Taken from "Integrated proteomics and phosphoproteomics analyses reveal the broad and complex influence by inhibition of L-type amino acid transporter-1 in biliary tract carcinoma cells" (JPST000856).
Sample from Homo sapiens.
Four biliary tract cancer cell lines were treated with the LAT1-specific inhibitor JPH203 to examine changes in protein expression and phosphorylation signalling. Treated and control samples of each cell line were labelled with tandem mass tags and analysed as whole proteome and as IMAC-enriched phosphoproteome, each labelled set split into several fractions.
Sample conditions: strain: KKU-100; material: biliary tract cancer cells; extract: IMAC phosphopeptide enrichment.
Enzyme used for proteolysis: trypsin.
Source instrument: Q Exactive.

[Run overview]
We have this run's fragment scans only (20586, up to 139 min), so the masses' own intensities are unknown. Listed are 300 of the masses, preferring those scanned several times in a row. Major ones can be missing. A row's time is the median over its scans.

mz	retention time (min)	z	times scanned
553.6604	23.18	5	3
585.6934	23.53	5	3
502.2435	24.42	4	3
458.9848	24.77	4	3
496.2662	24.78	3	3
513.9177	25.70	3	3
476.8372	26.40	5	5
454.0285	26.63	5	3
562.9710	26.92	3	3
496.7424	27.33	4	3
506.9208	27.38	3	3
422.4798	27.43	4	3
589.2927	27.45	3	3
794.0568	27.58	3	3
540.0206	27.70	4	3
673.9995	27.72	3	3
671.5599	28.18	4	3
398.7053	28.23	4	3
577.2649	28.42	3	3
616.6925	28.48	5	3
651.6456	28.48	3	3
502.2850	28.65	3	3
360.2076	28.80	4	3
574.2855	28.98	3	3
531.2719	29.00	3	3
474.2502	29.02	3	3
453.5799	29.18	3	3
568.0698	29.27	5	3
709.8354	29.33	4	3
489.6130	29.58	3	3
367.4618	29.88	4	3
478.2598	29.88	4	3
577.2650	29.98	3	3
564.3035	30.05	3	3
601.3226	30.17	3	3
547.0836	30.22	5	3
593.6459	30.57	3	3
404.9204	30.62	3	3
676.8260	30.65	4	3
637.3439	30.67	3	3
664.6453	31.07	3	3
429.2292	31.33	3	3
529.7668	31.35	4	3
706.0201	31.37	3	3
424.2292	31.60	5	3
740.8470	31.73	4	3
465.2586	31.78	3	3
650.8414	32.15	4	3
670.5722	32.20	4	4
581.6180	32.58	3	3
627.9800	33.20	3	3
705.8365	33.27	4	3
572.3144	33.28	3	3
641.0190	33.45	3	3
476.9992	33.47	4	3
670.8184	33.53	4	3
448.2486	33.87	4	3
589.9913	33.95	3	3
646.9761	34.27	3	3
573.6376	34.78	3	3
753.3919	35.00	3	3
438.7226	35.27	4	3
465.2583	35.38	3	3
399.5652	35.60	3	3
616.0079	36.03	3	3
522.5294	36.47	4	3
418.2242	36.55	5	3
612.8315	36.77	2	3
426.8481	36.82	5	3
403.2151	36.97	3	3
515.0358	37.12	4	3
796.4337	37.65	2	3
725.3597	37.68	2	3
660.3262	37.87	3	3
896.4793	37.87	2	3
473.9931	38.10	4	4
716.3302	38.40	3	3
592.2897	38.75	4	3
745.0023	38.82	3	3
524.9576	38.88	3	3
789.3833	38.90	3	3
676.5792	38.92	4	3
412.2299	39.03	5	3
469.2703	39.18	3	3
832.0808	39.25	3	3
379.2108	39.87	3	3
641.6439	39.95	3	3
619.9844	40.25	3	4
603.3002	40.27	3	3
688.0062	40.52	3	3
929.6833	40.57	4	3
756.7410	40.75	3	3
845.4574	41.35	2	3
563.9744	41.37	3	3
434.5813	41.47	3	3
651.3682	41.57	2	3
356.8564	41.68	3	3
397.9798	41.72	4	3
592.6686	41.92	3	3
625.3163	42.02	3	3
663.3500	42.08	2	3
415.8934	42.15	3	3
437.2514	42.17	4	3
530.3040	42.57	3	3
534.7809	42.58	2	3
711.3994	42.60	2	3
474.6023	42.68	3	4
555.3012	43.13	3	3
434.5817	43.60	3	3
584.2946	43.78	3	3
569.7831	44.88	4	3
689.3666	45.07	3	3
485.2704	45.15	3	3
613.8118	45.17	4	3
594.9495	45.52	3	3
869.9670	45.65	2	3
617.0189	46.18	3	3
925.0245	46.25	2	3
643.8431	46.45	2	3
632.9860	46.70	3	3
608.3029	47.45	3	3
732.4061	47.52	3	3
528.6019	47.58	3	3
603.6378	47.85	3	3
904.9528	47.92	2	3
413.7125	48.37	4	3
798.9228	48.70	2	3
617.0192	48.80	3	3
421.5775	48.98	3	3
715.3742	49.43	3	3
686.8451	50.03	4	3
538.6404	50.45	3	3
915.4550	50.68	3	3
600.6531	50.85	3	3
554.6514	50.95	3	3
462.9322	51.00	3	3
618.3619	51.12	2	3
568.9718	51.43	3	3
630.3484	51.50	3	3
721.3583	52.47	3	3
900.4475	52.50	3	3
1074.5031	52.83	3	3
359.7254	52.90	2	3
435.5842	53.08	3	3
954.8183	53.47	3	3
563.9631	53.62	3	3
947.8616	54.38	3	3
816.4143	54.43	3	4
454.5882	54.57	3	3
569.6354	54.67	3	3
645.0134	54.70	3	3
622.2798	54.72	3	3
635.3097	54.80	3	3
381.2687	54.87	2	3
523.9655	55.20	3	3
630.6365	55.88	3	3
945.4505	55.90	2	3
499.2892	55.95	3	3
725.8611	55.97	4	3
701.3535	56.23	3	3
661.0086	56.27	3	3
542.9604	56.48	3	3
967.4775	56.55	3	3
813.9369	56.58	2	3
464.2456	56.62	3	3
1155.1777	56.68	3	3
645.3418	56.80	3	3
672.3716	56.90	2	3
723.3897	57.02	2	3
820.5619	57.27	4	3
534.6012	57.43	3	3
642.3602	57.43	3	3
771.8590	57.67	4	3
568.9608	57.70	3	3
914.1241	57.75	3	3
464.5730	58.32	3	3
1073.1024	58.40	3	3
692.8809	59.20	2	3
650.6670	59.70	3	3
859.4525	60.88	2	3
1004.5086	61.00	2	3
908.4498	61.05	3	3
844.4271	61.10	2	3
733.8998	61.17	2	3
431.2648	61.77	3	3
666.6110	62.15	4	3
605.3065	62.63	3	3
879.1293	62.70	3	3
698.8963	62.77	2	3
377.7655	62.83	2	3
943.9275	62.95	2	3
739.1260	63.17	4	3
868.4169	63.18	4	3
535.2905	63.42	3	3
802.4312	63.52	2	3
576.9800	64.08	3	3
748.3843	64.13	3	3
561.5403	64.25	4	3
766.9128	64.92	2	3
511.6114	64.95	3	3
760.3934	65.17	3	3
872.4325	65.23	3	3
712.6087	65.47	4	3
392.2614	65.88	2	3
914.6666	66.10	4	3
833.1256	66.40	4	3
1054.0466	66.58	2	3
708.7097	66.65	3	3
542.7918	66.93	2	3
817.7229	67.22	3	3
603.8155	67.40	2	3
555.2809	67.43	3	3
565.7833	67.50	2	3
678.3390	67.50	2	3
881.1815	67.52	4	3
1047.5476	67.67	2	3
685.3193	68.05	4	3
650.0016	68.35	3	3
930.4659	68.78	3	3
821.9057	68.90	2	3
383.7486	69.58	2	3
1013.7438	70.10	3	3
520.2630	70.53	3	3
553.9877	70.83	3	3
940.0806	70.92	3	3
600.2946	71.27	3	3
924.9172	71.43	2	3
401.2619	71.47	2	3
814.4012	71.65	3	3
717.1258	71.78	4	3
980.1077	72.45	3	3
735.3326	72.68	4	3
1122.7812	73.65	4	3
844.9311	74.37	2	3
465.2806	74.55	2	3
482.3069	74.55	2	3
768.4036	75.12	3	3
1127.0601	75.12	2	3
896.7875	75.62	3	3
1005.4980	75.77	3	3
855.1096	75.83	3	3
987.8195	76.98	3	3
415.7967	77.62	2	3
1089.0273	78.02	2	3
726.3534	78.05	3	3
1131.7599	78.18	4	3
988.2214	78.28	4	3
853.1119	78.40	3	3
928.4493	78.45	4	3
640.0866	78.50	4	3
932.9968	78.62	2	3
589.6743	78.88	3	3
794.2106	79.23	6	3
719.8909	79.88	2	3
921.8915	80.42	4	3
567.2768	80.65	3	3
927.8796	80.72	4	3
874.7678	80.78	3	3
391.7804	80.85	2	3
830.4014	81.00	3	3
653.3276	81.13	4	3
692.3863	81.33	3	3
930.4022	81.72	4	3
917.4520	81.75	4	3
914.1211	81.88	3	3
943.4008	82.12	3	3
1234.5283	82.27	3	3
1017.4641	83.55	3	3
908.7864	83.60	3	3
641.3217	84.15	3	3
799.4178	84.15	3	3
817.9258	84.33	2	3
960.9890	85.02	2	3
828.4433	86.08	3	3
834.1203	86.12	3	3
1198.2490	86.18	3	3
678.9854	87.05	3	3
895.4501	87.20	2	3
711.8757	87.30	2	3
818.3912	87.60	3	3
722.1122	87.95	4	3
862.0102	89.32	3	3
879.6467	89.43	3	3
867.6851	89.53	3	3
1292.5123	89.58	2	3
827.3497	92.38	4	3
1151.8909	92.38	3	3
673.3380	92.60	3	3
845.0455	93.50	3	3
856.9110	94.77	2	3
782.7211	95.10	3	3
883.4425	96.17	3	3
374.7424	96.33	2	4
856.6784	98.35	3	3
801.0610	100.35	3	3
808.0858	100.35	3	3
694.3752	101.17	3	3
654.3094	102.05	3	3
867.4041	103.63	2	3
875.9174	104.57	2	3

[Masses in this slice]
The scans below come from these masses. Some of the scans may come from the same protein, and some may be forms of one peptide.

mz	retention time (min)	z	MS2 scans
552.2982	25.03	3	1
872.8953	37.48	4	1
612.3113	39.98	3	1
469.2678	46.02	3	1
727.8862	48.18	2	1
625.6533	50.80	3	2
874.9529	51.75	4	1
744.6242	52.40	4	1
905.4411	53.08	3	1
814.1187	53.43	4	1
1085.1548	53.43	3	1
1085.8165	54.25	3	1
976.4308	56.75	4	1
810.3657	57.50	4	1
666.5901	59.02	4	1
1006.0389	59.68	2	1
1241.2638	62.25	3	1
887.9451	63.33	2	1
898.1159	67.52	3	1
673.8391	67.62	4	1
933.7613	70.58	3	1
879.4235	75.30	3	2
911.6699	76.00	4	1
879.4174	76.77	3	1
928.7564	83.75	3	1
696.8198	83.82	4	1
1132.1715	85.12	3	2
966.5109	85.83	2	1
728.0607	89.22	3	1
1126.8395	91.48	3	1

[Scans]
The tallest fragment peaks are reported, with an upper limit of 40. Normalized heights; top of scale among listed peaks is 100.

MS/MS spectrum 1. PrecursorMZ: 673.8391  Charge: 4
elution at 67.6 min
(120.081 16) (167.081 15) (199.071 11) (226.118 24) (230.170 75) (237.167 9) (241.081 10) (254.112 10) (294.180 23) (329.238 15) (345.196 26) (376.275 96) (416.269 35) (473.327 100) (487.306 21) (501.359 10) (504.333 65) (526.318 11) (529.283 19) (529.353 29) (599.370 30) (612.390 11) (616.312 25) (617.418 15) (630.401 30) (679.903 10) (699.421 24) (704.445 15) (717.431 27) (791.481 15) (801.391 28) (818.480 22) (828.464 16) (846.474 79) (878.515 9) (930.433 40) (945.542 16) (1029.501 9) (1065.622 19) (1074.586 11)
Identified fragments: 230.170 = whole tag, 329.238 = b1+, 376.275 = y1+, 416.269 = b2+, 487.306 = y2-NH3+, 501.359 = a3+, 504.333 = y2+, 529.353 = b3+, 612.390 = b4-H2O+, 617.418 = y3+, 630.401 = b4+, 699.421 = b5-H2O+, 704.445 = y4+, 717.431 = b5+, 791.481 = y5+, 818.480 = a6+, 828.464 = b6-H2O+, 846.474 = b6+, 878.515 = y6+, 945.542 = b7+, 1074.586 = b8+
Top candidate: [+229.1629]-VSITSEVESTSNS[+79.9663]PSSSSLQK[+229.1629]
Certainty: 55%
Alternative assignments: [+229.1629]-VSITSEVESTS[+79.9663]NSPSSSSLQK[+229.1629] 10%; [+229.1629]-VSITSEVES[+79.9663]TSNSPSSSSLQK[+229.1629] 10%; [+229.1629]-VSITSEVESTSNSPS[+79.9663]SSSLQK[+229.1629] 10%
Source protein: Copper-transporting ATPase 1 (ATP7A, Q04656)

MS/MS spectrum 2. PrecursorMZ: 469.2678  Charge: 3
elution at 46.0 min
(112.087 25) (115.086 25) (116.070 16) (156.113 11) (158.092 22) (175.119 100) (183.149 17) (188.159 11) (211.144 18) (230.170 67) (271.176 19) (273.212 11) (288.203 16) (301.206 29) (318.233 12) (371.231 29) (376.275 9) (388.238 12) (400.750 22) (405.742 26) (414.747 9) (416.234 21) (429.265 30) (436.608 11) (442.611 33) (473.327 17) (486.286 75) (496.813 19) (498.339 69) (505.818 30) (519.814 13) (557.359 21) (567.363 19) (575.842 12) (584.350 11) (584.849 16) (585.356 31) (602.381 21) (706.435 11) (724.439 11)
Identified fragments: 112.087 = imm. R-NH3, 158.092 = y1-NH3+, 175.119 = y1+, 183.149 = internal PL-CO, 211.144 = internal PL, 230.170 = whole tag, 271.176 = y2-NH3+, 273.212 = a1+, 288.203 = y2+, 301.206 = b1+, 371.231 = b5++, 405.742 = b6-H3PO4++, 429.265 = b2+, 436.608 = p-H3PO4+++, 486.286 = b3+, 498.339 = y4+, 557.359 = a4+, 567.363 = y5-H3PO4+, 585.356 = b4+
Top candidate: [+229.1629]-AQGVRS[+79.9663]PLLR
Certainty: 99%
Source protein: TBC1 domain family member 4 (TBC1D4, O60343)

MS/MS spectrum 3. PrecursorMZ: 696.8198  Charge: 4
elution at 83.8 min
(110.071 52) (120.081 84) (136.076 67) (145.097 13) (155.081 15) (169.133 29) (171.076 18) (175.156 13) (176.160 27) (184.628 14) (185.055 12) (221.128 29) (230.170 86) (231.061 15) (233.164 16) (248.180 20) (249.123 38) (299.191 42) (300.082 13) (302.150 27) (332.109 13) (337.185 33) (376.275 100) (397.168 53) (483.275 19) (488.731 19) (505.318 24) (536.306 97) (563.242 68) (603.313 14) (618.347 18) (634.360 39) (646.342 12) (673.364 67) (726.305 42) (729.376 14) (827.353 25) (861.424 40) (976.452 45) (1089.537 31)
Identified fragments: 110.071 = imm. H, 120.081 = imm. F, 136.076 = imm. Y, 221.128 = internal TF-CO, 230.170 = whole tag, 231.061 = internal N[+0.9840]D, 249.123 = internal TF, 332.109 = internal TN[+0.9840]D, 337.185 = y3++, 376.275 = y1+, 397.168 = b1+, 483.275 = b3-H3PO4+, 488.731 = y6++, 536.306 = y2+, 563.242 = b3-H2O+, 646.342 = b4-H3PO4+, 673.364 = y3+, 726.305 = b4-H2O+, 827.353 = b5-H2O+, 861.424 = y5+, 976.452 = y6+, 1089.537 = y7+
Top candidate: [+229.1629]-S[+79.9663]PSYTN[+0.9840]DSTATFIIDGMHC[+57.0215]K[+229.1629]
Certainty: 55%
Alternative assignments: [+229.1629]-S[+79.9663]PSYTNDSTATFIIDGMHC[+57.0215]K[+229.1629] as its M+1 isotope 35%
Source protein: Copper-transporting ATPase 1 (ATP7A, Q04656)

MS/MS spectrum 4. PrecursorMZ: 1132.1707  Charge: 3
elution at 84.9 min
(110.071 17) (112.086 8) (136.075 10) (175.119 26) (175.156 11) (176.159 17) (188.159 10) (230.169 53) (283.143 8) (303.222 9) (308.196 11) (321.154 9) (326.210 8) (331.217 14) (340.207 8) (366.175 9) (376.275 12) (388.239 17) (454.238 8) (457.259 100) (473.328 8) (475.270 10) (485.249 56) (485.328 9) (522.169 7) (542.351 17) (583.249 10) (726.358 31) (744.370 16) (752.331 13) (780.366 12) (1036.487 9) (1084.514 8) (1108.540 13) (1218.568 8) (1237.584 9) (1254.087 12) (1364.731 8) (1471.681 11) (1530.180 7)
Identified fragments: 112.086 = imm. R-NH3, 136.075 = imm. Y, 175.119 = y1+, 230.169 = whole tag, 303.222 = a1+, 308.196 = internal PPL, 321.154 = y2-NH3+, 331.217 = b1+, 388.239 = b2+, 454.238 = internal APER, 457.259 = b3-H2O+, 475.270 = b3+, 485.249 = y3+, 583.249 = y4-NH3+, 726.358 = b6-H2O+, 744.370 = b6+, 780.366 = y6-CH4SO+
Top candidate: [+229.1629]-TGSPGDAPERPPLC[+57.0215]DFSEGLS[+79.9663]APM[+15.9949]DFYR
Certainty: 30%
Alternative assignments: [+229.1629]-TGSPGDAPERPPLC[+57.0215]DFS[+79.9663]EGLSAPM[+15.9949]DFYR 25%; [+229.1629]-TGS[+79.9663]PGDAPERPPLC[+57.0215]DFSEGLSAPM[+15.9949]DFYR 5%
Source protein: Pleckstrin homology domain-containing family M member 2 (PLEKHM2, Q8IWE5), if the peptide is right

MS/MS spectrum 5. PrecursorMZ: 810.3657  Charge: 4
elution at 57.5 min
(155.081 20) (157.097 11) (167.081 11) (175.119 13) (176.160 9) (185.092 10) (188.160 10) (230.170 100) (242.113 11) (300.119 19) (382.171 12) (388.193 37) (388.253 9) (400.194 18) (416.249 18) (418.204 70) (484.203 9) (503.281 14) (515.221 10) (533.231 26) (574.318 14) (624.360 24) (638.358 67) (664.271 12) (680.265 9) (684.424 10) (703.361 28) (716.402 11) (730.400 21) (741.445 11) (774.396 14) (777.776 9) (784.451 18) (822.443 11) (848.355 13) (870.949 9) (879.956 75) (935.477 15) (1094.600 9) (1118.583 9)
Identified fragments: 155.081 = internal PG, 157.097 = internal PS-CO, 167.081 = internal PS-H2O, 175.119 = y1+, 185.092 = internal PS, 230.170 = whole tag, 242.113 = internal PGS, 300.119 = internal PSD, 388.253 = a1+, 416.249 = b1+, 418.204 = y4-H3PO4+, 484.203 = internal PSPSD, 503.281 = b2+, 574.318 = b3+, 638.358 = b8++, 703.361 = b4+, 730.400 = b10++, 774.396 = b5+, 822.443 = b12++, 870.949 = b13-H2O++, 879.956 = b13++
Top candidate: [+229.1629]-WSAEASGK[+229.1629]PSPSDPGSGTATM[+15.9949]MNSSS[+79.9663]R as its M+1 isotope
Certainty: 20%
Alternative assignments: [+229.1629]-WSAEASGK[+229.1629]PSPSDPGSGTATM[+15.9949]MNSS[+79.9663]SR as its M+1 isotope 15%; [+229.1629]-WSAEASGK[+229.1629]PSPSDPGSGTATM[+15.9949]MNS[+79.9663]SSR as its M+1 isotope 10%; [+229.1629]-WSAEASGK[+229.1629]PSPSDPGSGTAT[+79.9663]M[+15.9949]MNSSSR as its M+1 isotope 10%
Source protein: Transport and Golgi organization protein 1 homolog (MIA3, Q5JRA6), if the peptide is right

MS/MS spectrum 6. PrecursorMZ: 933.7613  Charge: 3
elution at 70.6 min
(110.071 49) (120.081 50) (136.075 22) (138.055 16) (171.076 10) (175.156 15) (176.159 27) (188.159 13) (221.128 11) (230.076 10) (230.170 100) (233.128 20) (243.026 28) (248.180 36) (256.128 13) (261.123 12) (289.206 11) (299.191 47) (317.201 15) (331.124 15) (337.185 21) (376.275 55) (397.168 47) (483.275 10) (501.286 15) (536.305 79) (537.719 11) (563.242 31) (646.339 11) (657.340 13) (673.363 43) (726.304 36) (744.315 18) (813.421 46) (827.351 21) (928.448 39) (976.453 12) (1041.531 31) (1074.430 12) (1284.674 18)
Identified fragments: 110.071 = imm. H, 120.081 = imm. F, 136.075 = imm. Y, 230.076 = internal ND, 230.170 = whole tag, 331.124 = internal TND, 337.185 = y3++, 376.275 = y1+, 397.168 = b1+, 483.275 = b3-H3PO4+, 536.305 = y2+, 563.242 = b3-H2O+, 646.339 = b4-H3PO4+, 673.363 = y3+, 726.304 = b4-H2O+, 744.315 = b4+, 813.421 = y5-CH4SO+, 827.351 = b5-H2O+, 928.448 = y6-CH4SO+, 976.453 = b7-H3PO4+, 1041.531 = y7-CH4SO+, 1074.430 = b7+
Top candidate: [+229.1629]-S[+79.9663]PSYTNDSTATFIIDGM[+15.9949]HC[+57.0215]K[+229.1629]
Certainty: 90%
Source protein: Copper-transporting ATPase 1 (ATP7A, Q04656)

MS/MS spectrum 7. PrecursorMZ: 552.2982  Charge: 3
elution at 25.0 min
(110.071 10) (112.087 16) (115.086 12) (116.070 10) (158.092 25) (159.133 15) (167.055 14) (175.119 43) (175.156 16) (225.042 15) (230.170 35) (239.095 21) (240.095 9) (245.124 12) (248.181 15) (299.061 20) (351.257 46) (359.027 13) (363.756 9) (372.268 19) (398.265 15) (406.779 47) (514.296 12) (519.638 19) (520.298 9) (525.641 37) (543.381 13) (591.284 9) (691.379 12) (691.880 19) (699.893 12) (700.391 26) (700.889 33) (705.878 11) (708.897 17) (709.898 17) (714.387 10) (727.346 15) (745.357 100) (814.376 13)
Identified fragments: 112.087 = imm. R-NH3, 158.092 = y1-NH3+, 175.119 = y1+, 230.170 = whole tag, 245.124 = y2-NH3+, 363.756 = b2-NH3++, 372.268 = b2++, 406.779 = b3-H3PO4++, 519.638 = p-H3PO4+++, 591.284 = y7+, 727.346 = y9-H2O+, 745.357 = y9+, 814.376 = y10-H3PO4+
Top candidate: [+229.1629]-K[+229.1629]RS[+79.9663]PGGSGGASR
Certainty: 90%
Source protein: Endoplasmic reticulum metallopeptidase 1 (ERMP1, Q7Z2K6)

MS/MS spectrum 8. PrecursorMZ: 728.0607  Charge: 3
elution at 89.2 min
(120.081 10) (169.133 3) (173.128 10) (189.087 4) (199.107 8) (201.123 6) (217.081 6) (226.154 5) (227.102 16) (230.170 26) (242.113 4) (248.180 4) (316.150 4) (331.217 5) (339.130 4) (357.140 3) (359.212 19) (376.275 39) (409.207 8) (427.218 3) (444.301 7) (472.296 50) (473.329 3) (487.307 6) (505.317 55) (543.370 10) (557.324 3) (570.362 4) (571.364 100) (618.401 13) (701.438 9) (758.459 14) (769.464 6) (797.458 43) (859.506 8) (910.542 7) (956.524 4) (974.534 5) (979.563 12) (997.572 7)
Identified fragments: 173.128 = internal LS-CO, 189.087 = internal DT-CO, 199.107 = internal PE-CO, 201.123 = internal LS, 217.081 = internal DT, 227.102 = internal PE, 230.170 = whole tag, 316.150 = internal SLD, 331.217 = a1+, 359.212 = b1+, 376.275 = y1+, 427.218 = internal PELS, 444.301 = a2+, 472.296 = b2+, 487.307 = y2-H2O+, 505.317 = y2+, 543.370 = a3+, 571.364 = b3+, 618.401 = y3+, 701.438 = y4-H3PO4+, 758.459 = y5-H3PO4+, 769.464 = a5+, 797.458 = b5+, 859.506 = y6-H3PO4+, 910.542 = b6+, 974.534 = y7-H3PO4+, 979.563 = b7-H2O+, 997.572 = b7+
Top candidate: [+229.1629]-ELVPELSLDTGT[+79.9663]LEK[+229.1629]
Certainty: 95%
Source protein: Copper-transporting ATPase 1 (ATP7A, Q04656)

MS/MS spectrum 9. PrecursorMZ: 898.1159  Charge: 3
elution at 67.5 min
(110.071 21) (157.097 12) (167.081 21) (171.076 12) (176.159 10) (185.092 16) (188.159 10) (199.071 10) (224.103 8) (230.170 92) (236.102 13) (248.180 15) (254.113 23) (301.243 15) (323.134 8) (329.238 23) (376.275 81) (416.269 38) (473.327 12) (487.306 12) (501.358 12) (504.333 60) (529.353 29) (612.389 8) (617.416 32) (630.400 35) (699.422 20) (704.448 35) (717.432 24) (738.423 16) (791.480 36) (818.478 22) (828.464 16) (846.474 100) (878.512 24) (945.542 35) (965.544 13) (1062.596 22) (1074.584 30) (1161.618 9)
Identified fragments: 157.097 = internal PS-CO, 167.081 = internal PS-H2O, 185.092 = internal PS, 230.170 = whole tag, 301.243 = a1+, 329.238 = b1+, 376.275 = y1+, 416.269 = b2+, 487.306 = y2-NH3+, 501.358 = a3+, 504.333 = y2+, 529.353 = b3+, 612.389 = b4-H2O+, 617.416 = y3+, 630.400 = b4+, 699.422 = b5-H2O+, 704.448 = y4+, 717.432 = b5+, 791.480 = y5+, 818.478 = a6+, 828.464 = b6-H2O+, 846.474 = b6+, 878.512 = y6+, 945.542 = b7+, 965.544 = y7+, 1062.596 = y8+, 1074.584 = b8+, 1161.618 = b9+
Top candidate: [+229.1629]-VSITSEVESTSNS[+79.9663]PSSSSLQK[+229.1629]
Certainty: 70%
Alternative assignments: [+229.1629]-VSITSEVESTS[+79.9663]NSPSSSSLQK[+229.1629] 15%; [+229.1629]-VSITSEVEST[+79.9663]SNSPSSSSLQK[+229.1629] 10%
Source protein: Copper-transporting ATPase 1 (ATP7A, Q04656)

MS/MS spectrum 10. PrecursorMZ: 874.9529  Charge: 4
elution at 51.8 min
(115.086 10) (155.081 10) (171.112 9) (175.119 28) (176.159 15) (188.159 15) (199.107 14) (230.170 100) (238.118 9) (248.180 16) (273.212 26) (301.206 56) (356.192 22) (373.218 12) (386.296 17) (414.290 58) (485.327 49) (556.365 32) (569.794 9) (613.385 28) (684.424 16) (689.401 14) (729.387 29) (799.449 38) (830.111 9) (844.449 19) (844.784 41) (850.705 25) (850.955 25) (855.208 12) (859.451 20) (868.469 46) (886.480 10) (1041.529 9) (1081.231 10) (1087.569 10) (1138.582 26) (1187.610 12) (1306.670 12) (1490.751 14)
Identified fragments: 155.081 = internal PG, 171.112 = internal TP-CO, 175.119 = y1+, 199.107 = internal TP, 230.170 = whole tag, 273.212 = a1+, 301.206 = b1+, 356.192 = y3-NH3+, 373.218 = y3+, 386.296 = a2+, 414.290 = b2+, 485.327 = b3+, 556.365 = b4+, 569.794 = y12++, 613.385 = b5+, 684.424 = b6+, 729.387 = y7+, 799.449 = b7+, 859.451 = y18++, 868.469 = b8-H2O+, 886.480 = b8+, 1041.529 = y11+, 1138.582 = y12+, 1306.670 = y14+, 1490.751 = y16+
Top candidate: [+229.1629]-ALAAGADSPK[+229.1629]T[+79.9663]EEARPSPAPGPGTPTGTPTR
Certainty: 70%
Alternative assignments: [+229.1629]-ALAAGADS[+79.9663]PK[+229.1629]TEEARPSPAPGPGTPTGTPTR 20%; [+229.1629]-ALAAGADSPK[+229.1629]TEEARPS[+79.9663]PAPGPGTPTGTPTR 5%
Source protein: TBC1 domain family member 10B (TBC1D10B, Q4KMP7)

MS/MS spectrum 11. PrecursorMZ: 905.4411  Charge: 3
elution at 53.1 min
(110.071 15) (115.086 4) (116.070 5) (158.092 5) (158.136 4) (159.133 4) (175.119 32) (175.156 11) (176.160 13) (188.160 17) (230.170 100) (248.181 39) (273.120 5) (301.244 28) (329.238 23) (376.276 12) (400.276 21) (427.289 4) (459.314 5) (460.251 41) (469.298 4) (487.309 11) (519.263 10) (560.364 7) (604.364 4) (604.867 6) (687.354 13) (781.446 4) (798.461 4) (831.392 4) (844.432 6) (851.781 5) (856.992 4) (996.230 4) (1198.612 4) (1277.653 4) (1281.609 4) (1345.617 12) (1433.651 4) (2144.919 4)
Identified fragments: 158.092 = y1-NH3+, 175.119 = y1+, 230.170 = whole tag, 273.120 = y2-NH3+, 301.244 = a1+, 329.238 = b1+, 400.276 = b2+, 459.314 = a3+, 460.251 = y4+, 469.298 = b3-H2O+, 487.309 = b3+, 781.446 = b6-CH4SO+, 831.392 = y7+, 1345.617 = y12+
Top candidate: [+229.1629]-VASPM[+15.9949]NK[+229.1629]S[+79.9663]PSAMQQQDGLDR
Certainty: 85%
Source protein: TBC1 domain family member 4 (TBC1D4, O60343)

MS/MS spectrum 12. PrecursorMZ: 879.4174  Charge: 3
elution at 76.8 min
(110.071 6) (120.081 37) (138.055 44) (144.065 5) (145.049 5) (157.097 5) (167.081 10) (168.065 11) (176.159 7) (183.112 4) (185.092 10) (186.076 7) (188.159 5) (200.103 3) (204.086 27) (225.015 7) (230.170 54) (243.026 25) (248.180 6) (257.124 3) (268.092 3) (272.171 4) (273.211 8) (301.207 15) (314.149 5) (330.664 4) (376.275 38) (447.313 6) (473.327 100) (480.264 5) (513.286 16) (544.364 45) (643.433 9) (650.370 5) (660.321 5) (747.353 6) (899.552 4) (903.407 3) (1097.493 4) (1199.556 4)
Identified fragments: 120.081 = imm. F, 157.097 = internal PS-CO, 167.081 = internal PS-H2O, 185.092 = internal PS, 200.103 = internal AQ, 230.170 = whole tag, 257.124 = internal GAQ, 273.211 = a1+, 301.207 = b1+, 376.275 = y1+, 473.327 = y2+, 513.286 = b3+, 544.364 = y3+, 643.433 = y4+, 660.321 = b4+, 747.353 = b5+, 899.552 = y7+, 903.407 = b7-H3PO4+
Top candidate: [+229.1629]-APDM[+15.9949]SS[+79.9663]SEEFPSFGAQVAPK[+229.1629]
Certainty: 50%
Alternative assignments: [+229.1629]-APDM[+15.9949]SSS[+79.9663]EEFPSFGAQVAPK[+229.1629] 35%; [+229.1629]-APDM[+15.9949]SSSEEFPS[+79.9663]FGAQVAPK[+229.1629] 10%
Source protein: Vigilin (HDLBP, Q00341)

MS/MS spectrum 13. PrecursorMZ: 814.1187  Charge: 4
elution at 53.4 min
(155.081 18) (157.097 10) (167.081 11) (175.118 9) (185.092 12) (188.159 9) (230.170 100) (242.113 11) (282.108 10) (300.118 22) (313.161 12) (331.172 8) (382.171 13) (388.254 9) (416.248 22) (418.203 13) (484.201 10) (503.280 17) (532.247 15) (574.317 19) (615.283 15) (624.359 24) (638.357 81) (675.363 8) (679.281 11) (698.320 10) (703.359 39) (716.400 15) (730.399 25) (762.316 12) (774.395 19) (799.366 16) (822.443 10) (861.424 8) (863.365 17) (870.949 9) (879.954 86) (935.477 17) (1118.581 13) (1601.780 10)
Identified fragments: 155.081 = internal PG, 157.097 = internal PS-CO, 167.081 = internal PS-H2O, 175.118 = y1+, 185.092 = internal PS, 230.170 = whole tag, 242.113 = internal PGS, 282.108 = internal PSD-H2O, 300.118 = internal PSD, 331.172 = y3-H3PO4+, 388.254 = a1+, 416.248 = b1+, 418.203 = y4-H3PO4+, 484.201 = internal PSPSD, 503.280 = b2+, 532.247 = y5-H3PO4+, 574.317 = b3+, 638.357 = b8++, 675.363 = a4+, 679.281 = y6-H3PO4+, 703.359 = b4+, 730.399 = b10++, 774.395 = b5+, 822.443 = b12++, 861.424 = b6+, 870.949 = b13-H2O++, 879.954 = b13++
Top candidate: [+229.1629]-WSAEASGK[+229.1629]PSPSDPGSGTATM[+15.9949]M[+15.9949]NSSS[+79.9663]R
Certainty: 45%
Alternative assignments: [+229.1629]-WSAEASGK[+229.1629]PSPSDPGSGTATM[+15.9949]M[+15.9949]NSS[+79.9663]SR 45%; [+229.1629]-WSAEASGK[+229.1629]PSPSDPGSGTATM[+15.9949]M[+15.9949]NS[+79.9663]SSR 10%
Source protein: Transport and Golgi organization protein 1 homolog (MIA3, Q5JRA6)

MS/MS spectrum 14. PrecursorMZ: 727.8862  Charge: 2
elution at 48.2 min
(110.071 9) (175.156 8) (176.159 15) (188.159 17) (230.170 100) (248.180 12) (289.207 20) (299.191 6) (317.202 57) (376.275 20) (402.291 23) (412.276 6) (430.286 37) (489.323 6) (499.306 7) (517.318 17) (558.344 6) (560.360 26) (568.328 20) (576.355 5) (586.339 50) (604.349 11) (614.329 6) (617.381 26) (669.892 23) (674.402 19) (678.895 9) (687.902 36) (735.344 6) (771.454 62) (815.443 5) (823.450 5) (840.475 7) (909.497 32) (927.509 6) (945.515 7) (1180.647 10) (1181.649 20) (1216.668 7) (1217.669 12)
Identified fragments: 230.170 = whole tag, 289.207 = a1+, 317.202 = b1+, 376.275 = y1+, 402.291 = a2+, 412.276 = b2-H2O+, 430.286 = b2+, 489.323 = a3+, 499.306 = b3-H2O+, 517.318 = b3+, 560.360 = y3+, 586.339 = b4-H3PO4+, 617.381 = y4+, 674.402 = y5+, 678.895 = p-H3PO4++, 771.454 = y6+, 840.475 = y7-H3PO4+, 927.509 = y8-H3PO4+
Top candidate: [+229.1629]-SLSS[+79.9663]PGGPSK[+229.1629]
Certainty: 99%
Source protein: Tether containing UBX domain for GLUT4 (ASPSCR1, Q9BZE9)

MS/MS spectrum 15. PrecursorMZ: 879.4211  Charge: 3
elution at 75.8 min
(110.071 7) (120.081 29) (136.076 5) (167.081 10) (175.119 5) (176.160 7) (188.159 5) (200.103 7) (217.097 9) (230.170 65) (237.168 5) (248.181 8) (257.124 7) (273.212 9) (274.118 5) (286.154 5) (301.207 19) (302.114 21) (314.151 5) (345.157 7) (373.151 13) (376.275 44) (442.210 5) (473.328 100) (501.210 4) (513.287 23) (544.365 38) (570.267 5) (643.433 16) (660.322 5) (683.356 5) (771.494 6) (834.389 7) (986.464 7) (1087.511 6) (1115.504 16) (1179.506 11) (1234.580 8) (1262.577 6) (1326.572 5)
Identified fragments: 120.081 = imm. F, 200.103 = internal AQ, 230.170 = whole tag, 237.168 = y2++, 257.124 = internal GAQ, 273.212 = a1+, 301.207 = b1+, 376.275 = y1+, 473.328 = y2+, 513.287 = b3+, 544.365 = y3+, 643.433 = y4+, 660.322 = b4+, 683.356 = b5-CH4SO+, 771.494 = y5+, 834.389 = b6+, 986.464 = b8-CH4SO+, 1115.504 = b9-CH4SO+, 1179.506 = b9+, 1262.577 = b10-CH4SO+, 1326.572 = b10+
Top candidate: [+229.1629]-APDM[+15.9949]SSSEEFPS[+79.9663]FGAQVAPK[+229.1629]
Certainty: 98%
Source protein: Vigilin (HDLBP, Q00341)

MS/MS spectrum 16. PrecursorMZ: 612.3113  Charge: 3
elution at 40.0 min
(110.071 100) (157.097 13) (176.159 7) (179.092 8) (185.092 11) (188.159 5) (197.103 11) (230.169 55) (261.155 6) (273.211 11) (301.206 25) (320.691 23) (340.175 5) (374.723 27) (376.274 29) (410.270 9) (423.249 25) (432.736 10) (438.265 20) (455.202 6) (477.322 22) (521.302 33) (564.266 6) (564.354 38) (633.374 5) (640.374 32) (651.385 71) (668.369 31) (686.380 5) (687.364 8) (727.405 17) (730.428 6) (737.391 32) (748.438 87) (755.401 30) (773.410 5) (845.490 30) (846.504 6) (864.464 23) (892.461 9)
Identified fragments: 110.071 = imm. H, 157.097 = internal PS-CO, 185.092 = internal PS, 230.169 = whole tag, 261.155 = b3-H2O++, 273.211 = a1+, 301.206 = b1+, 374.723 = y5++, 376.274 = y1+, 410.270 = a2+, 423.249 = y6++, 438.265 = b2+, 477.322 = y2+, 521.302 = b3-H2O+, 564.354 = y3+, 633.374 = y4-H2O+, 651.385 = y4+, 668.369 = b4-H2O+, 686.380 = b4+, 730.428 = y5-H2O+, 748.438 = y5+, 755.401 = b5-H3PO4+, 845.490 = y6+, 892.461 = b6-H3PO4+
Top candidate: [+229.1629]-AHTFS[+79.9663]HPPSSTK[+229.1629]
Certainty: 55%
Alternative assignments: [+229.1629]-AHT[+79.9663]FSHPPSSTK[+229.1629] 45%
Source protein: TBC1 domain family member 4 (TBC1D4, O60343)

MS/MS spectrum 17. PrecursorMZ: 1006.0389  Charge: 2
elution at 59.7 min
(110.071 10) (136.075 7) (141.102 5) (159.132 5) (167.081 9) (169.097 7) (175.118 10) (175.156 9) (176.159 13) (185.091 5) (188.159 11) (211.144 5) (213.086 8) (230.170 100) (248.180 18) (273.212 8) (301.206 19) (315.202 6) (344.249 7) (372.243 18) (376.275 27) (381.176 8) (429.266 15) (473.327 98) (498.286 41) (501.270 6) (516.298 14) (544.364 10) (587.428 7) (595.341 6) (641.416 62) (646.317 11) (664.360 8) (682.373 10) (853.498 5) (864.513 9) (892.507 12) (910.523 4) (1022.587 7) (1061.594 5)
Identified fragments: 141.102 = internal PA-CO, 167.081 = internal SP-H2O, 169.097 = internal PA, 185.091 = internal SP, 211.144 = internal PL, 213.086 = internal PD, 230.170 = whole tag, 273.212 = a1+, 301.206 = b1+, 344.249 = a2+, 372.243 = b2+, 376.275 = y1+, 381.176 = internal PAPD, 429.266 = b3+, 473.327 = y2+, 498.286 = b4-H2O+, 516.298 = b4+, 544.364 = y3+, 595.341 = b5-H2O+, 641.416 = y4+, 682.373 = b6-H3PO4+, 853.498 = y6+, 892.507 = b8-H3PO4+
Top candidate: [+229.1629]-AAGSPS[+79.9663]PLPAPDPAPK[+229.1629]
Certainty: 90%
Alternative assignments: [+229.1629]-AAGS[+79.9663]PSPLPAPDPAPK[+229.1629] 5%
Source protein: Tether containing UBX domain for GLUT4 (ASPSCR1, Q9BZE9)

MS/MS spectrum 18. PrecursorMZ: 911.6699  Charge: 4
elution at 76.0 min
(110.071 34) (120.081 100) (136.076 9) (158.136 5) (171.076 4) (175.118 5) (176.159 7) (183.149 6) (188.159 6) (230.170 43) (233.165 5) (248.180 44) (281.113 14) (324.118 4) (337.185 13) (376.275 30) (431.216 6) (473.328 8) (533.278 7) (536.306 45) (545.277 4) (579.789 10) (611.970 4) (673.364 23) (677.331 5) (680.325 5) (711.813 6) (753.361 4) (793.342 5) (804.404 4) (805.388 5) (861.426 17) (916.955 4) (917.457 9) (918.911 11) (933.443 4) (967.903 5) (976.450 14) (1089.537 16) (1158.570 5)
Relative to scan 6, the neutral mass is about 844.39 Da heavier. Shared peaks include that scan's y1+, y2+, y3+ and y3++.
Identified fragments: 110.071 = imm. H, 120.081 = imm. F, 136.076 = imm. Y, 230.170 = whole tag, 337.185 = y3++, 376.275 = y1+, 431.216 = y5++, 533.278 = b3+, 536.306 = y2+, 545.277 = b8++, 579.789 = b9-H3PO4++, 673.364 = y3+, 677.331 = b5+, 711.813 = b11-H2O++, 753.361 = b12-H3PO4++, 793.342 = b12-H2O++, 804.404 = y4+, 805.388 = b6+, 861.426 = y5+, 918.911 = b15-H3PO4++, 933.443 = b7+, 967.903 = b15++, 976.450 = y6+, 1089.537 = b8+, 1158.570 = b9-H3PO4+
Top candidate: [+229.1629]-SSEGSQQRS[+79.9663]PSYTN[+0.9840]DSTATFIIDGMHC[+57.0215]K[+229.1629]
Certainty: 80%
Alternative assignments: [+229.1629]-SSEGSQQRS[+79.9663]PSYTNDSTATFIIDGMHC[+57.0215]K[+229.1629] as its M+1 isotope 10%
Source protein: Copper-transporting ATPase 1 (ATP7A, Q04656)

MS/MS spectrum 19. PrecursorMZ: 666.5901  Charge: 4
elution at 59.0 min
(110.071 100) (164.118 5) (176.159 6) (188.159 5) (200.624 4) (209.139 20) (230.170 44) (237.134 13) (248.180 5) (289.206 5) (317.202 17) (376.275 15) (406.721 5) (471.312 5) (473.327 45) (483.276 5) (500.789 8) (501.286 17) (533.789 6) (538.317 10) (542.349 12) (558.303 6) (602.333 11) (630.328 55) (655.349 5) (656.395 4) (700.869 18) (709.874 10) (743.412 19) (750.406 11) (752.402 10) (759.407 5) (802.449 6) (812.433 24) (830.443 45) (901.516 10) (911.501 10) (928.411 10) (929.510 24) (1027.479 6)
Identified fragments: 110.071 = imm. H, 209.139 = internal VH-CO, 230.170 = whole tag, 237.134 = internal VH, 289.206 = a1+, 317.202 = b1+, 376.275 = y1+, 473.327 = y2+, 483.276 = b3-H2O+, 500.789 = y7-H3PO4++, 501.286 = b3+, 533.789 = b8++, 542.349 = y3-H3PO4+, 558.303 = y8-H3PO4++, 602.333 = a4+, 630.328 = b4+, 656.395 = y4-H3PO4+, 700.869 = y11-H3PO4++, 743.412 = b5+, 750.406 = y12-H3PO4++, 802.449 = a6+, 812.433 = b6-H2O+, 830.443 = b6+, 901.516 = a7+, 911.501 = b7-H2O+, 929.510 = b7+
Top candidate: [+229.1629]-SPSEISVHVGIDDTSRNS[+79.9663]PK[+229.1629]
Certainty: 90%
Source protein: Copper-transporting ATPase 1 (ATP7A, Q04656)

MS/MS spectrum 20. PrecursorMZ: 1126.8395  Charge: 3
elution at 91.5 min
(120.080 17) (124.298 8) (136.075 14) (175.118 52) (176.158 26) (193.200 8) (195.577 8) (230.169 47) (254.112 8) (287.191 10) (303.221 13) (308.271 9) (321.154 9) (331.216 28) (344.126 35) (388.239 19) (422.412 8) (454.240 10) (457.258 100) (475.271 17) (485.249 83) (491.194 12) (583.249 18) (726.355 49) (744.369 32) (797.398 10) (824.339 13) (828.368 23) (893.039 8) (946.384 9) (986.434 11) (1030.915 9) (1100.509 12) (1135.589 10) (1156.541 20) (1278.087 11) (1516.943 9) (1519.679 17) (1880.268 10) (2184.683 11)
Identified fragments: 120.080 = imm. F, 136.075 = imm. Y, 175.118 = y1+, 230.169 = whole tag, 303.221 = a1+, 321.154 = y2-NH3+, 331.216 = b1+, 344.126 = internal PMD, 388.239 = b2+, 454.240 = internal APER, 457.258 = b3-H3PO4+, 485.249 = y3+, 491.194 = internal PMDF, 583.249 = y4-NH3+, 726.355 = b6-H3PO4+, 797.398 = b7-H3PO4+, 824.339 = b6+, 828.368 = y6+, 986.434 = y8+, 1156.541 = y10+, 1278.087 = y22++, 1519.679 = y13+
Top candidate: [+229.1629]-TGS[+79.9663]PGDAPERPPLC[+57.0215]DFSEGLSAPMDFYR
Certainty: 90%
Source protein: Pleckstrin homology domain-containing family M member 2 (PLEKHM2, Q8IWE5)

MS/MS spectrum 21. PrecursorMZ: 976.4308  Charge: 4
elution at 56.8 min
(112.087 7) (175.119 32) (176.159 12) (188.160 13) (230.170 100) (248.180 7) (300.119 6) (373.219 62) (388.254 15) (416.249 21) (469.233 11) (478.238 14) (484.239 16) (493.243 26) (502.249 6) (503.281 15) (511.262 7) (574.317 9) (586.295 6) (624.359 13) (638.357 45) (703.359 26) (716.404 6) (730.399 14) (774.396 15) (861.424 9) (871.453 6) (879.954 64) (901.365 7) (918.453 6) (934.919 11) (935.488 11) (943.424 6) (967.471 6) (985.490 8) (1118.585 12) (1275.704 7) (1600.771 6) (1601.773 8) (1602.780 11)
Identified fragments: 112.087 = imm. R-NH3, 175.119 = y1+, 230.170 = whole tag, 300.119 = internal PSD, 373.219 = y3+, 388.254 = a1+, 416.249 = b1+, 502.249 = y10-H3PO4++, 503.281 = b2+, 574.317 = b3+, 586.295 = y6-H3PO4+, 638.357 = b8++, 703.359 = b4+, 730.399 = b10++, 774.396 = b5+, 861.424 = b6+, 879.954 = b13++, 918.453 = b7+, 1275.704 = b8+
Top candidate: [+229.1629]-WSAEASGK[+229.1629]PSPSDPGS[+79.9663]GTATM[+15.9949]MNSSSRGSS[+79.9663]PTR
Certainty: 20%
Alternative assignments: [+229.1629]-WSAEASGK[+229.1629]PSPSDPGSGT[+79.9663]ATM[+15.9949]MNSSSRGSS[+79.9663]PTR 15%; [+229.1629]-WSAEASGK[+229.1629]PSPSDPGSGTAT[+79.9663]M[+15.9949]MNSSSRGSS[+79.9663]PTR 15%
Source protein: Transport and Golgi organization protein 1 homolog (MIA3, Q5JRA6), if the peptide is right

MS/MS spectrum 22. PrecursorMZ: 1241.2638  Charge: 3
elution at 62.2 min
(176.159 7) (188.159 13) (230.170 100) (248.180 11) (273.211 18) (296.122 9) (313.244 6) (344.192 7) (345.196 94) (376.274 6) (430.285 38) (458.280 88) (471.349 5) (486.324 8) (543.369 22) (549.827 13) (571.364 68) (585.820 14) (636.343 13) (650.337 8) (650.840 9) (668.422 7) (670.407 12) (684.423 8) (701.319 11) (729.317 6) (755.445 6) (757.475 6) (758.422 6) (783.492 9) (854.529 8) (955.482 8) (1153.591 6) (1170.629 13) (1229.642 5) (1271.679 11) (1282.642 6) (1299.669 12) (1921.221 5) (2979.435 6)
Identified fragments: 230.170 = whole tag, 345.196 = b1+, 430.285 = a2+, 458.280 = b2+, 471.349 = internal LK[+229.1629], 486.324 = internal K[+229.1629]Q, 543.369 = a3+, 571.364 = b3+, 585.820 = b9++, 650.337 = b10++, 650.840 = b10++ iso1, 668.422 = b4+, 670.407 = y4-H3PO4+, 755.445 = b5+, 783.492 = y5-H3PO4+, 854.529 = y6-H3PO4+, 1153.591 = b9-NH3+, 1170.629 = b9+, 1229.642 = y9-H3PO4+, 1271.679 = a10+, 1282.642 = b10-NH3+, 1299.669 = b10+
Top candidate: [+229.1629]-DLLPSGSRDEPPPASQSTSQDC[+57.0215]SQALK[+229.1629]QS[+79.9663]P
Certainty: 90%
Source protein: Transport and Golgi organization protein 1 homolog (MIA3, Q5JRA6)

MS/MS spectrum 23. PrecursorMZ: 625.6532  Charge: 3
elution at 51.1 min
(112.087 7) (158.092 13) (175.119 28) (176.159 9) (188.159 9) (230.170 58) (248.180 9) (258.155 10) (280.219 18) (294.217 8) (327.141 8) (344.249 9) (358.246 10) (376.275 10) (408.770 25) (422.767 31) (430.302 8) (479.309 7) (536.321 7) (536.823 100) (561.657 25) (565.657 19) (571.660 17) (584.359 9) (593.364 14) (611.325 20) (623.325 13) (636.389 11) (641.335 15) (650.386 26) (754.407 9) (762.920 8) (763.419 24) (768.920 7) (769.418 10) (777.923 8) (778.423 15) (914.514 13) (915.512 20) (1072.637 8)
Identified fragments: 112.087 = imm. R-NH3, 158.092 = y1-NH3+, 175.119 = y1+, 230.170 = whole tag, 258.155 = y2-CH4SO+, 294.217 = b1++, 358.246 = b2++, 422.767 = b3++, 479.309 = b4++, 536.823 = b5++, 584.359 = b6-H2O++, 593.364 = b6++, 650.386 = b7++, 1072.637 = b5+
Top candidate: [+229.1629]-K[+229.1629]QELDLNS[+79.9663]SM[+15.9949]R
Certainty: 50%
Alternative assignments: [+229.1629]-K[+229.1629]QELDLNSS[+79.9663]M[+15.9949]R 45%
Source protein: Protein PALS1 (PALS1, Q8N3R9)

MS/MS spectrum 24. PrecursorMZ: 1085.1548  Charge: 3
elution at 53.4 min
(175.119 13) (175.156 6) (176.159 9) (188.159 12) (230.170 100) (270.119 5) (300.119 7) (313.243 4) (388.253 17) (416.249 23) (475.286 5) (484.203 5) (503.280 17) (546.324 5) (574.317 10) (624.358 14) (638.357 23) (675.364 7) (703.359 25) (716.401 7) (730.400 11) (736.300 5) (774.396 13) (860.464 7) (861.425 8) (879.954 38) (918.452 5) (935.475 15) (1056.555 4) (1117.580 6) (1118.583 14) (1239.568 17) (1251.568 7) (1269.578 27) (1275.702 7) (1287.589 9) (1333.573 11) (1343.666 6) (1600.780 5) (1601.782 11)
Identified fragments: 175.119 = y1+, 230.170 = whole tag, 300.119 = internal PSD, 388.253 = a1+, 416.249 = b1+, 475.286 = a2+, 484.203 = internal PSPSD, 503.280 = b2+, 546.324 = a3+, 574.317 = b3+, 638.357 = b8++, 675.364 = a4+, 703.359 = b4+, 730.400 = b10++, 774.396 = b5+, 861.425 = b6+, 879.954 = b13++, 918.452 = b7+, 1275.702 = b8+
Top candidate: [+229.1629]-WSAEASGK[+229.1629]PSPSDPGSGTATM[+15.9949]M[+15.9949]NSSS[+79.9663]R
Certainty: 20%
Alternative assignments: [+229.1629]-WSAEASGK[+229.1629]PSPSDPGSGTATM[+15.9949]M[+15.9949]NS[+79.9663]SSR 15%; [+229.1629]-WSAEASGK[+229.1629]PSPSDPGS[+79.9663]GTATM[+15.9949]M[+15.9949]NSSSR 15%; [+229.1629]-WSAEASGK[+229.1629]PSPSDPGSGTAT[+79.9663]M[+15.9949]M[+15.9949]NSSSR 15%
Source protein: Transport and Golgi organization protein 1 homolog (MIA3, Q5JRA6), if the peptide is right

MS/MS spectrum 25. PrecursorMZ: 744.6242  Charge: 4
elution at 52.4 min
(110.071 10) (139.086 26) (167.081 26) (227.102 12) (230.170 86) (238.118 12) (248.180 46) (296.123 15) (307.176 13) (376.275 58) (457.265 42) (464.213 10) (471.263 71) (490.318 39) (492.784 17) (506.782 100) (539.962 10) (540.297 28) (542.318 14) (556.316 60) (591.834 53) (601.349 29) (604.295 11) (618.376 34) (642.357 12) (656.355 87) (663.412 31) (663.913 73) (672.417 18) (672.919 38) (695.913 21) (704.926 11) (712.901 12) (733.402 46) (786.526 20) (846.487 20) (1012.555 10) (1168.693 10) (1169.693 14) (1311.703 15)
Identified fragments: nothing assigned
Top candidate: unidentified

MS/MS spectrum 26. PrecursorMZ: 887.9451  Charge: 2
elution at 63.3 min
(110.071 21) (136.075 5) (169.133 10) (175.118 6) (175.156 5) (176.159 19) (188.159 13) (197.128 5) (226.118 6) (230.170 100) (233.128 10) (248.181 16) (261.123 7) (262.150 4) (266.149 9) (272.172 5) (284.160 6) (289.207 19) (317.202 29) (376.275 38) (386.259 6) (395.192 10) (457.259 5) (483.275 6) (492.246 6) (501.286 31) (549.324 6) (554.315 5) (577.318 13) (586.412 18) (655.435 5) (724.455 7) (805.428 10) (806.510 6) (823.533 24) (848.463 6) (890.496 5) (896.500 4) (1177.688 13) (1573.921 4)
Identified fragments: 136.075 = imm. Y, 230.170 = whole tag, 289.207 = a1+, 317.202 = b1+, 376.275 = y1+, 386.259 = a2+, 549.324 = a3+, 577.318 = b3+, 586.412 = y3+, 655.435 = y4-H3PO4+, 805.428 = b5+
Top candidate: [+229.1629]-SPYIDGC[+57.0215]S[+79.9663]PIK[+229.1629]
Certainty: 99%
Source protein: Protein aurora borealis (BORA, Q6PGQ7)

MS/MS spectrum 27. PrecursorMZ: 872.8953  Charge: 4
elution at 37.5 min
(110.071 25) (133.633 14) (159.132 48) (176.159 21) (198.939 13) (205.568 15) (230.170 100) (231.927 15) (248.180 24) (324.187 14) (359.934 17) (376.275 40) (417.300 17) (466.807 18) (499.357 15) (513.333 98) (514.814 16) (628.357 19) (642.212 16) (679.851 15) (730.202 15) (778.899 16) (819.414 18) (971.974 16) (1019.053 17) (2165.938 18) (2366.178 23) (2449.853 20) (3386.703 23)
Identified fragments: nothing assigned
Top candidate: not identified

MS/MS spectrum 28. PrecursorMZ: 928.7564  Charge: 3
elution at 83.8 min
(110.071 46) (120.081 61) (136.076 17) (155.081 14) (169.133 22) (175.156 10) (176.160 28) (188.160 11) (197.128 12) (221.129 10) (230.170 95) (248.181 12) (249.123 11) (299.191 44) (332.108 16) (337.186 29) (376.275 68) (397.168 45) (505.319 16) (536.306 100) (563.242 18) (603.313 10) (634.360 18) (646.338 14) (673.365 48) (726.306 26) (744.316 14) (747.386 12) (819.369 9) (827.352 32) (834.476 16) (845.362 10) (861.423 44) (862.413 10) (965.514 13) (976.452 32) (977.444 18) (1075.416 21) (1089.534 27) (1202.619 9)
Against scan 6, this peptide measures about 15.01 Da lighter. The peaks in common include that scan's b1+, b4+, y1+, y2+, y3+ and y3++.
Identified fragments: 110.071 = imm. H, 120.081 = imm. F, 136.076 = imm. Y, 221.129 = internal TF-CO, 230.170 = whole tag, 249.123 = internal TF, 332.108 = internal TN[+0.9840]D, 337.186 = y3++, 376.275 = y1+, 397.168 = b1+, 536.306 = y2+, 563.242 = b3-H2O+, 646.338 = b4-H3PO4+, 673.365 = y3+, 726.306 = b4-H2O+, 744.316 = b4+, 747.386 = b5-H3PO4+, 827.352 = b5-H2O+, 845.362 = b5+, 861.423 = y5+, 862.413 = b6-H3PO4+, 976.452 = y6+, 977.444 = b7-H3PO4+, 1075.416 = b7+, 1089.534 = y7+, 1202.619 = y8+
Top candidate: [+229.1629]-S[+79.9663]PSYTN[+0.9840]DSTATFIIDGMHC[+57.0215]K[+229.1629]
Certainty: 90%
Source protein: Copper-transporting ATPase 1 (ATP7A, Q04656)

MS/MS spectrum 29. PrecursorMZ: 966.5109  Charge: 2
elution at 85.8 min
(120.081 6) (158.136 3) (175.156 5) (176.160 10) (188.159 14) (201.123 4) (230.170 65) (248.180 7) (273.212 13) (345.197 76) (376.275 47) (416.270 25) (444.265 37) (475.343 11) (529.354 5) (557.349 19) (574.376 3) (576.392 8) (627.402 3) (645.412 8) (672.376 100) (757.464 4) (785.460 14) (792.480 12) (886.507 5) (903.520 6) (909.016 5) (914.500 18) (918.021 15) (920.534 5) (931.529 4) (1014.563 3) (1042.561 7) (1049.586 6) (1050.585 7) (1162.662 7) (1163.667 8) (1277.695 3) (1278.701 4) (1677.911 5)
Identified fragments: 120.081 = imm. F, 201.123 = internal TV, 230.170 = whole tag, 345.197 = b1+, 376.275 = y1+, 416.270 = a2+, 444.265 = b2+, 475.343 = y2+, 529.354 = a3+, 557.349 = b3+, 576.392 = y3+, 645.412 = y4-H3PO4+, 672.376 = b4+, 757.464 = a5+, 785.460 = b5+, 792.480 = y5-H3PO4+, 886.507 = a6+, 914.500 = b6+, 920.534 = y6-H3PO4+, 1014.563 = a7+, 1042.561 = b7+, 1049.586 = y7-H3PO4+, 1050.585 = y7-H3PO4+ iso1, 1162.662 = y8-H3PO4+, 1163.667 = y8-H3PO4+ iso1, 1277.695 = y9-H3PO4+, 1278.701 = y9-H3PO4+ iso1
Top candidate: [+229.1629]-DVLDIEQFS[+79.9663]TVK[+229.1629]
Certainty: 98%
Source protein: G protein-coupled receptor kinase 5 (GRK5, P34947) (or a close relative)

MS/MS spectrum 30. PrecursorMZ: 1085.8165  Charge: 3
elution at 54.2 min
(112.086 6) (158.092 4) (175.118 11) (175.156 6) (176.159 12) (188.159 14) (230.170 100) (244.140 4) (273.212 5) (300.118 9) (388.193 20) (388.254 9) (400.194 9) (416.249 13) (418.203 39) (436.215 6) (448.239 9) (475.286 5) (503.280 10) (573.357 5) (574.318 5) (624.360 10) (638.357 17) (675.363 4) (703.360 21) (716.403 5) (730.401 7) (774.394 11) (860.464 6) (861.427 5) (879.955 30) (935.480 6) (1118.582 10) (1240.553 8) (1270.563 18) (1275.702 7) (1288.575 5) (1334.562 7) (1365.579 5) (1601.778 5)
Identified fragments: nothing assigned
Top candidate: no peptide assigned

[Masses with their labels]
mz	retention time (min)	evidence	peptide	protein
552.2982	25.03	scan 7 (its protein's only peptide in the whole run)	[+229.1629]-K[+229.1629]RS[+79.9663]PGGSGGASR	ERMP1 (rests on one peptide)
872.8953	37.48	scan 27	no label	-
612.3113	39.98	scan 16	[+229.1629]-AHTFS[+79.9663]HPPSSTK[+229.1629] (site uncertain)	TBC1D4
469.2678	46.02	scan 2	[+229.1629]-AQGVRS[+79.9663]PLLR	TBC1D4
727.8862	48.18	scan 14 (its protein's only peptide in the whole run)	[+229.1629]-SLSS[+79.9663]PGGPSK[+229.1629]	ASPSCR1 (rests on one peptide)
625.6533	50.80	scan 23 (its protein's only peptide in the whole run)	[+229.1629]-K[+229.1629]QELDLNS[+79.9663]SM[+15.9949]R (site uncertain)	PALS1 (rests on one peptide)
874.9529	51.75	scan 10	[+229.1629]-ALAAGADSPK[+229.1629]T[+79.9663]EEARPSPAPGPGTPTGTPTR (site uncertain)	TBC1D10B
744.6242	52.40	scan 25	no label	-
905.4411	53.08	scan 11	[+229.1629]-VASPM[+15.9949]NK[+229.1629]S[+79.9663]PSAMQQQDGLDR	TBC1D4
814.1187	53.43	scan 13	[+229.1629]-WSAEASGK[+229.1629]PSPSDPGSGTATM[+15.9949]M[+15.9949]NSSS[+79.9663]R (site uncertain)	MIA3
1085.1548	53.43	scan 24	[+229.1629]-WSAEASGK[+229.1629]PSPSDPGSGTATM[+15.9949]M[+15.9949]NSSS[+79.9663]R (only a guess)	MIA3, if the peptide is right
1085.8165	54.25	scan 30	no label	-
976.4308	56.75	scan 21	[+229.1629]-WSAEASGK[+229.1629]PSPSDPGS[+79.9663]GTATM[+15.9949]MNSSSRGSS[+79.9663]PTR (only a guess)	MIA3, if the peptide is right
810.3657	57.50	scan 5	[+229.1629]-WSAEASGK[+229.1629]PSPSDPGSGTATM[+15.9949]MNSSS[+79.9663]R as its M+1 isotope (only a guess)	MIA3, if the peptide is right
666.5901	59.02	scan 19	[+229.1629]-SPSEISVHVGIDDTSRNS[+79.9663]PK[+229.1629]	ATP7A
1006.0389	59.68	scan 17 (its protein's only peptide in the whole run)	[+229.1629]-AAGSPS[+79.9663]PLPAPDPAPK[+229.1629] (site uncertain)	ASPSCR1 (rests on one peptide)
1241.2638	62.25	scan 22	[+229.1629]-DLLPSGSRDEPPPASQSTSQDC[+57.0215]SQALK[+229.1629]QS[+79.9663]P	MIA3
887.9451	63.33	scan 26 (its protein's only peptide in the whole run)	[+229.1629]-SPYIDGC[+57.0215]S[+79.9663]PIK[+229.1629]	BORA (rests on one peptide)
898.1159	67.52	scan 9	[+229.1629]-VSITSEVESTSNS[+79.9663]PSSSSLQK[+229.1629] (site uncertain)	ATP7A
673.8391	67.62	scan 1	[+229.1629]-VSITSEVESTSNS[+79.9663]PSSSSLQK[+229.1629] (site uncertain)	ATP7A
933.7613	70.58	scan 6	[+229.1629]-S[+79.9663]PSYTNDSTATFIIDGM[+15.9949]HC[+57.0215]K[+229.1629]	ATP7A
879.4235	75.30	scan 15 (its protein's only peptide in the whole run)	[+229.1629]-APDM[+15.9949]SSSEEFPS[+79.9663]FGAQVAPK[+229.1629]	HDLBP (rests on one peptide)
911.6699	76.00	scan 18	[+229.1629]-SSEGSQQRS[+79.9663]PSYTN[+0.9840]DSTATFIIDGMHC[+57.0215]K[+229.1629] (uncertain)	ATP7A
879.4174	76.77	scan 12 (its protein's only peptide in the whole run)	[+229.1629]-APDM[+15.9949]SS[+79.9663]SEEFPSFGAQVAPK[+229.1629] (site uncertain)	HDLBP (rests on one peptide)
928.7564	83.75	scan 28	[+229.1629]-S[+79.9663]PSYTN[+0.9840]DSTATFIIDGMHC[+57.0215]K[+229.1629]	ATP7A
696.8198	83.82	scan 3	[+229.1629]-S[+79.9663]PSYTN[+0.9840]DSTATFIIDGMHC[+57.0215]K[+229.1629] (uncertain)	ATP7A
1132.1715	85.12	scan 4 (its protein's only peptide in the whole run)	[+229.1629]-TGSPGDAPERPPLC[+57.0215]DFSEGLS[+79.9663]APM[+15.9949]DFYR (only a guess)	PLEKHM2, if the peptide is right (rests on one peptide)
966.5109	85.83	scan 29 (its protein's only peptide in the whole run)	[+229.1629]-DVLDIEQFS[+79.9663]TVK[+229.1629]	GRK5 (or a close relative) (rests on one peptide)
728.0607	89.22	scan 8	[+229.1629]-ELVPELSLDTGT[+79.9663]LEK[+229.1629]	ATP7A
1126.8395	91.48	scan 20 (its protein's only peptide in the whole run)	[+229.1629]-TGS[+79.9663]PGDAPERPPLC[+57.0215]DFSEGLSAPMDFYR	PLEKHM2 (rests on one peptide)

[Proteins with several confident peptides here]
- Scans 1, 3, 6, 8, 9, 18, 19 and 28: 5 peptides of Copper-transporting ATPase 1 (ATP7A, Q04656). These scans cover residues 141-155, 262-289, 345-365 and 1430-1449 of its 1500 residues.
- Scans 2, 11 and 16: 3 peptides of TBC1 domain family member 4 (TBC1D4, O60343). These scans cover residues 640-651, 661-670 and 780-799 of its 1298 residues.
- Scans 13 and 22: 2 peptides of Transport and Golgi organization protein 1 homolog (MIA3, Q5JRA6). These scans cover residues 1716-1742 and 1878-1907 of its 1907 residues. Scans 5, 21 and 24 may belong here too.
- Scans 14 and 17: 2 peptides of Tether containing UBX domain for GLUT4 (ASPSCR1, Q9BZE9). These scans cover residues 272-281 and 497-512 of its 553 residues.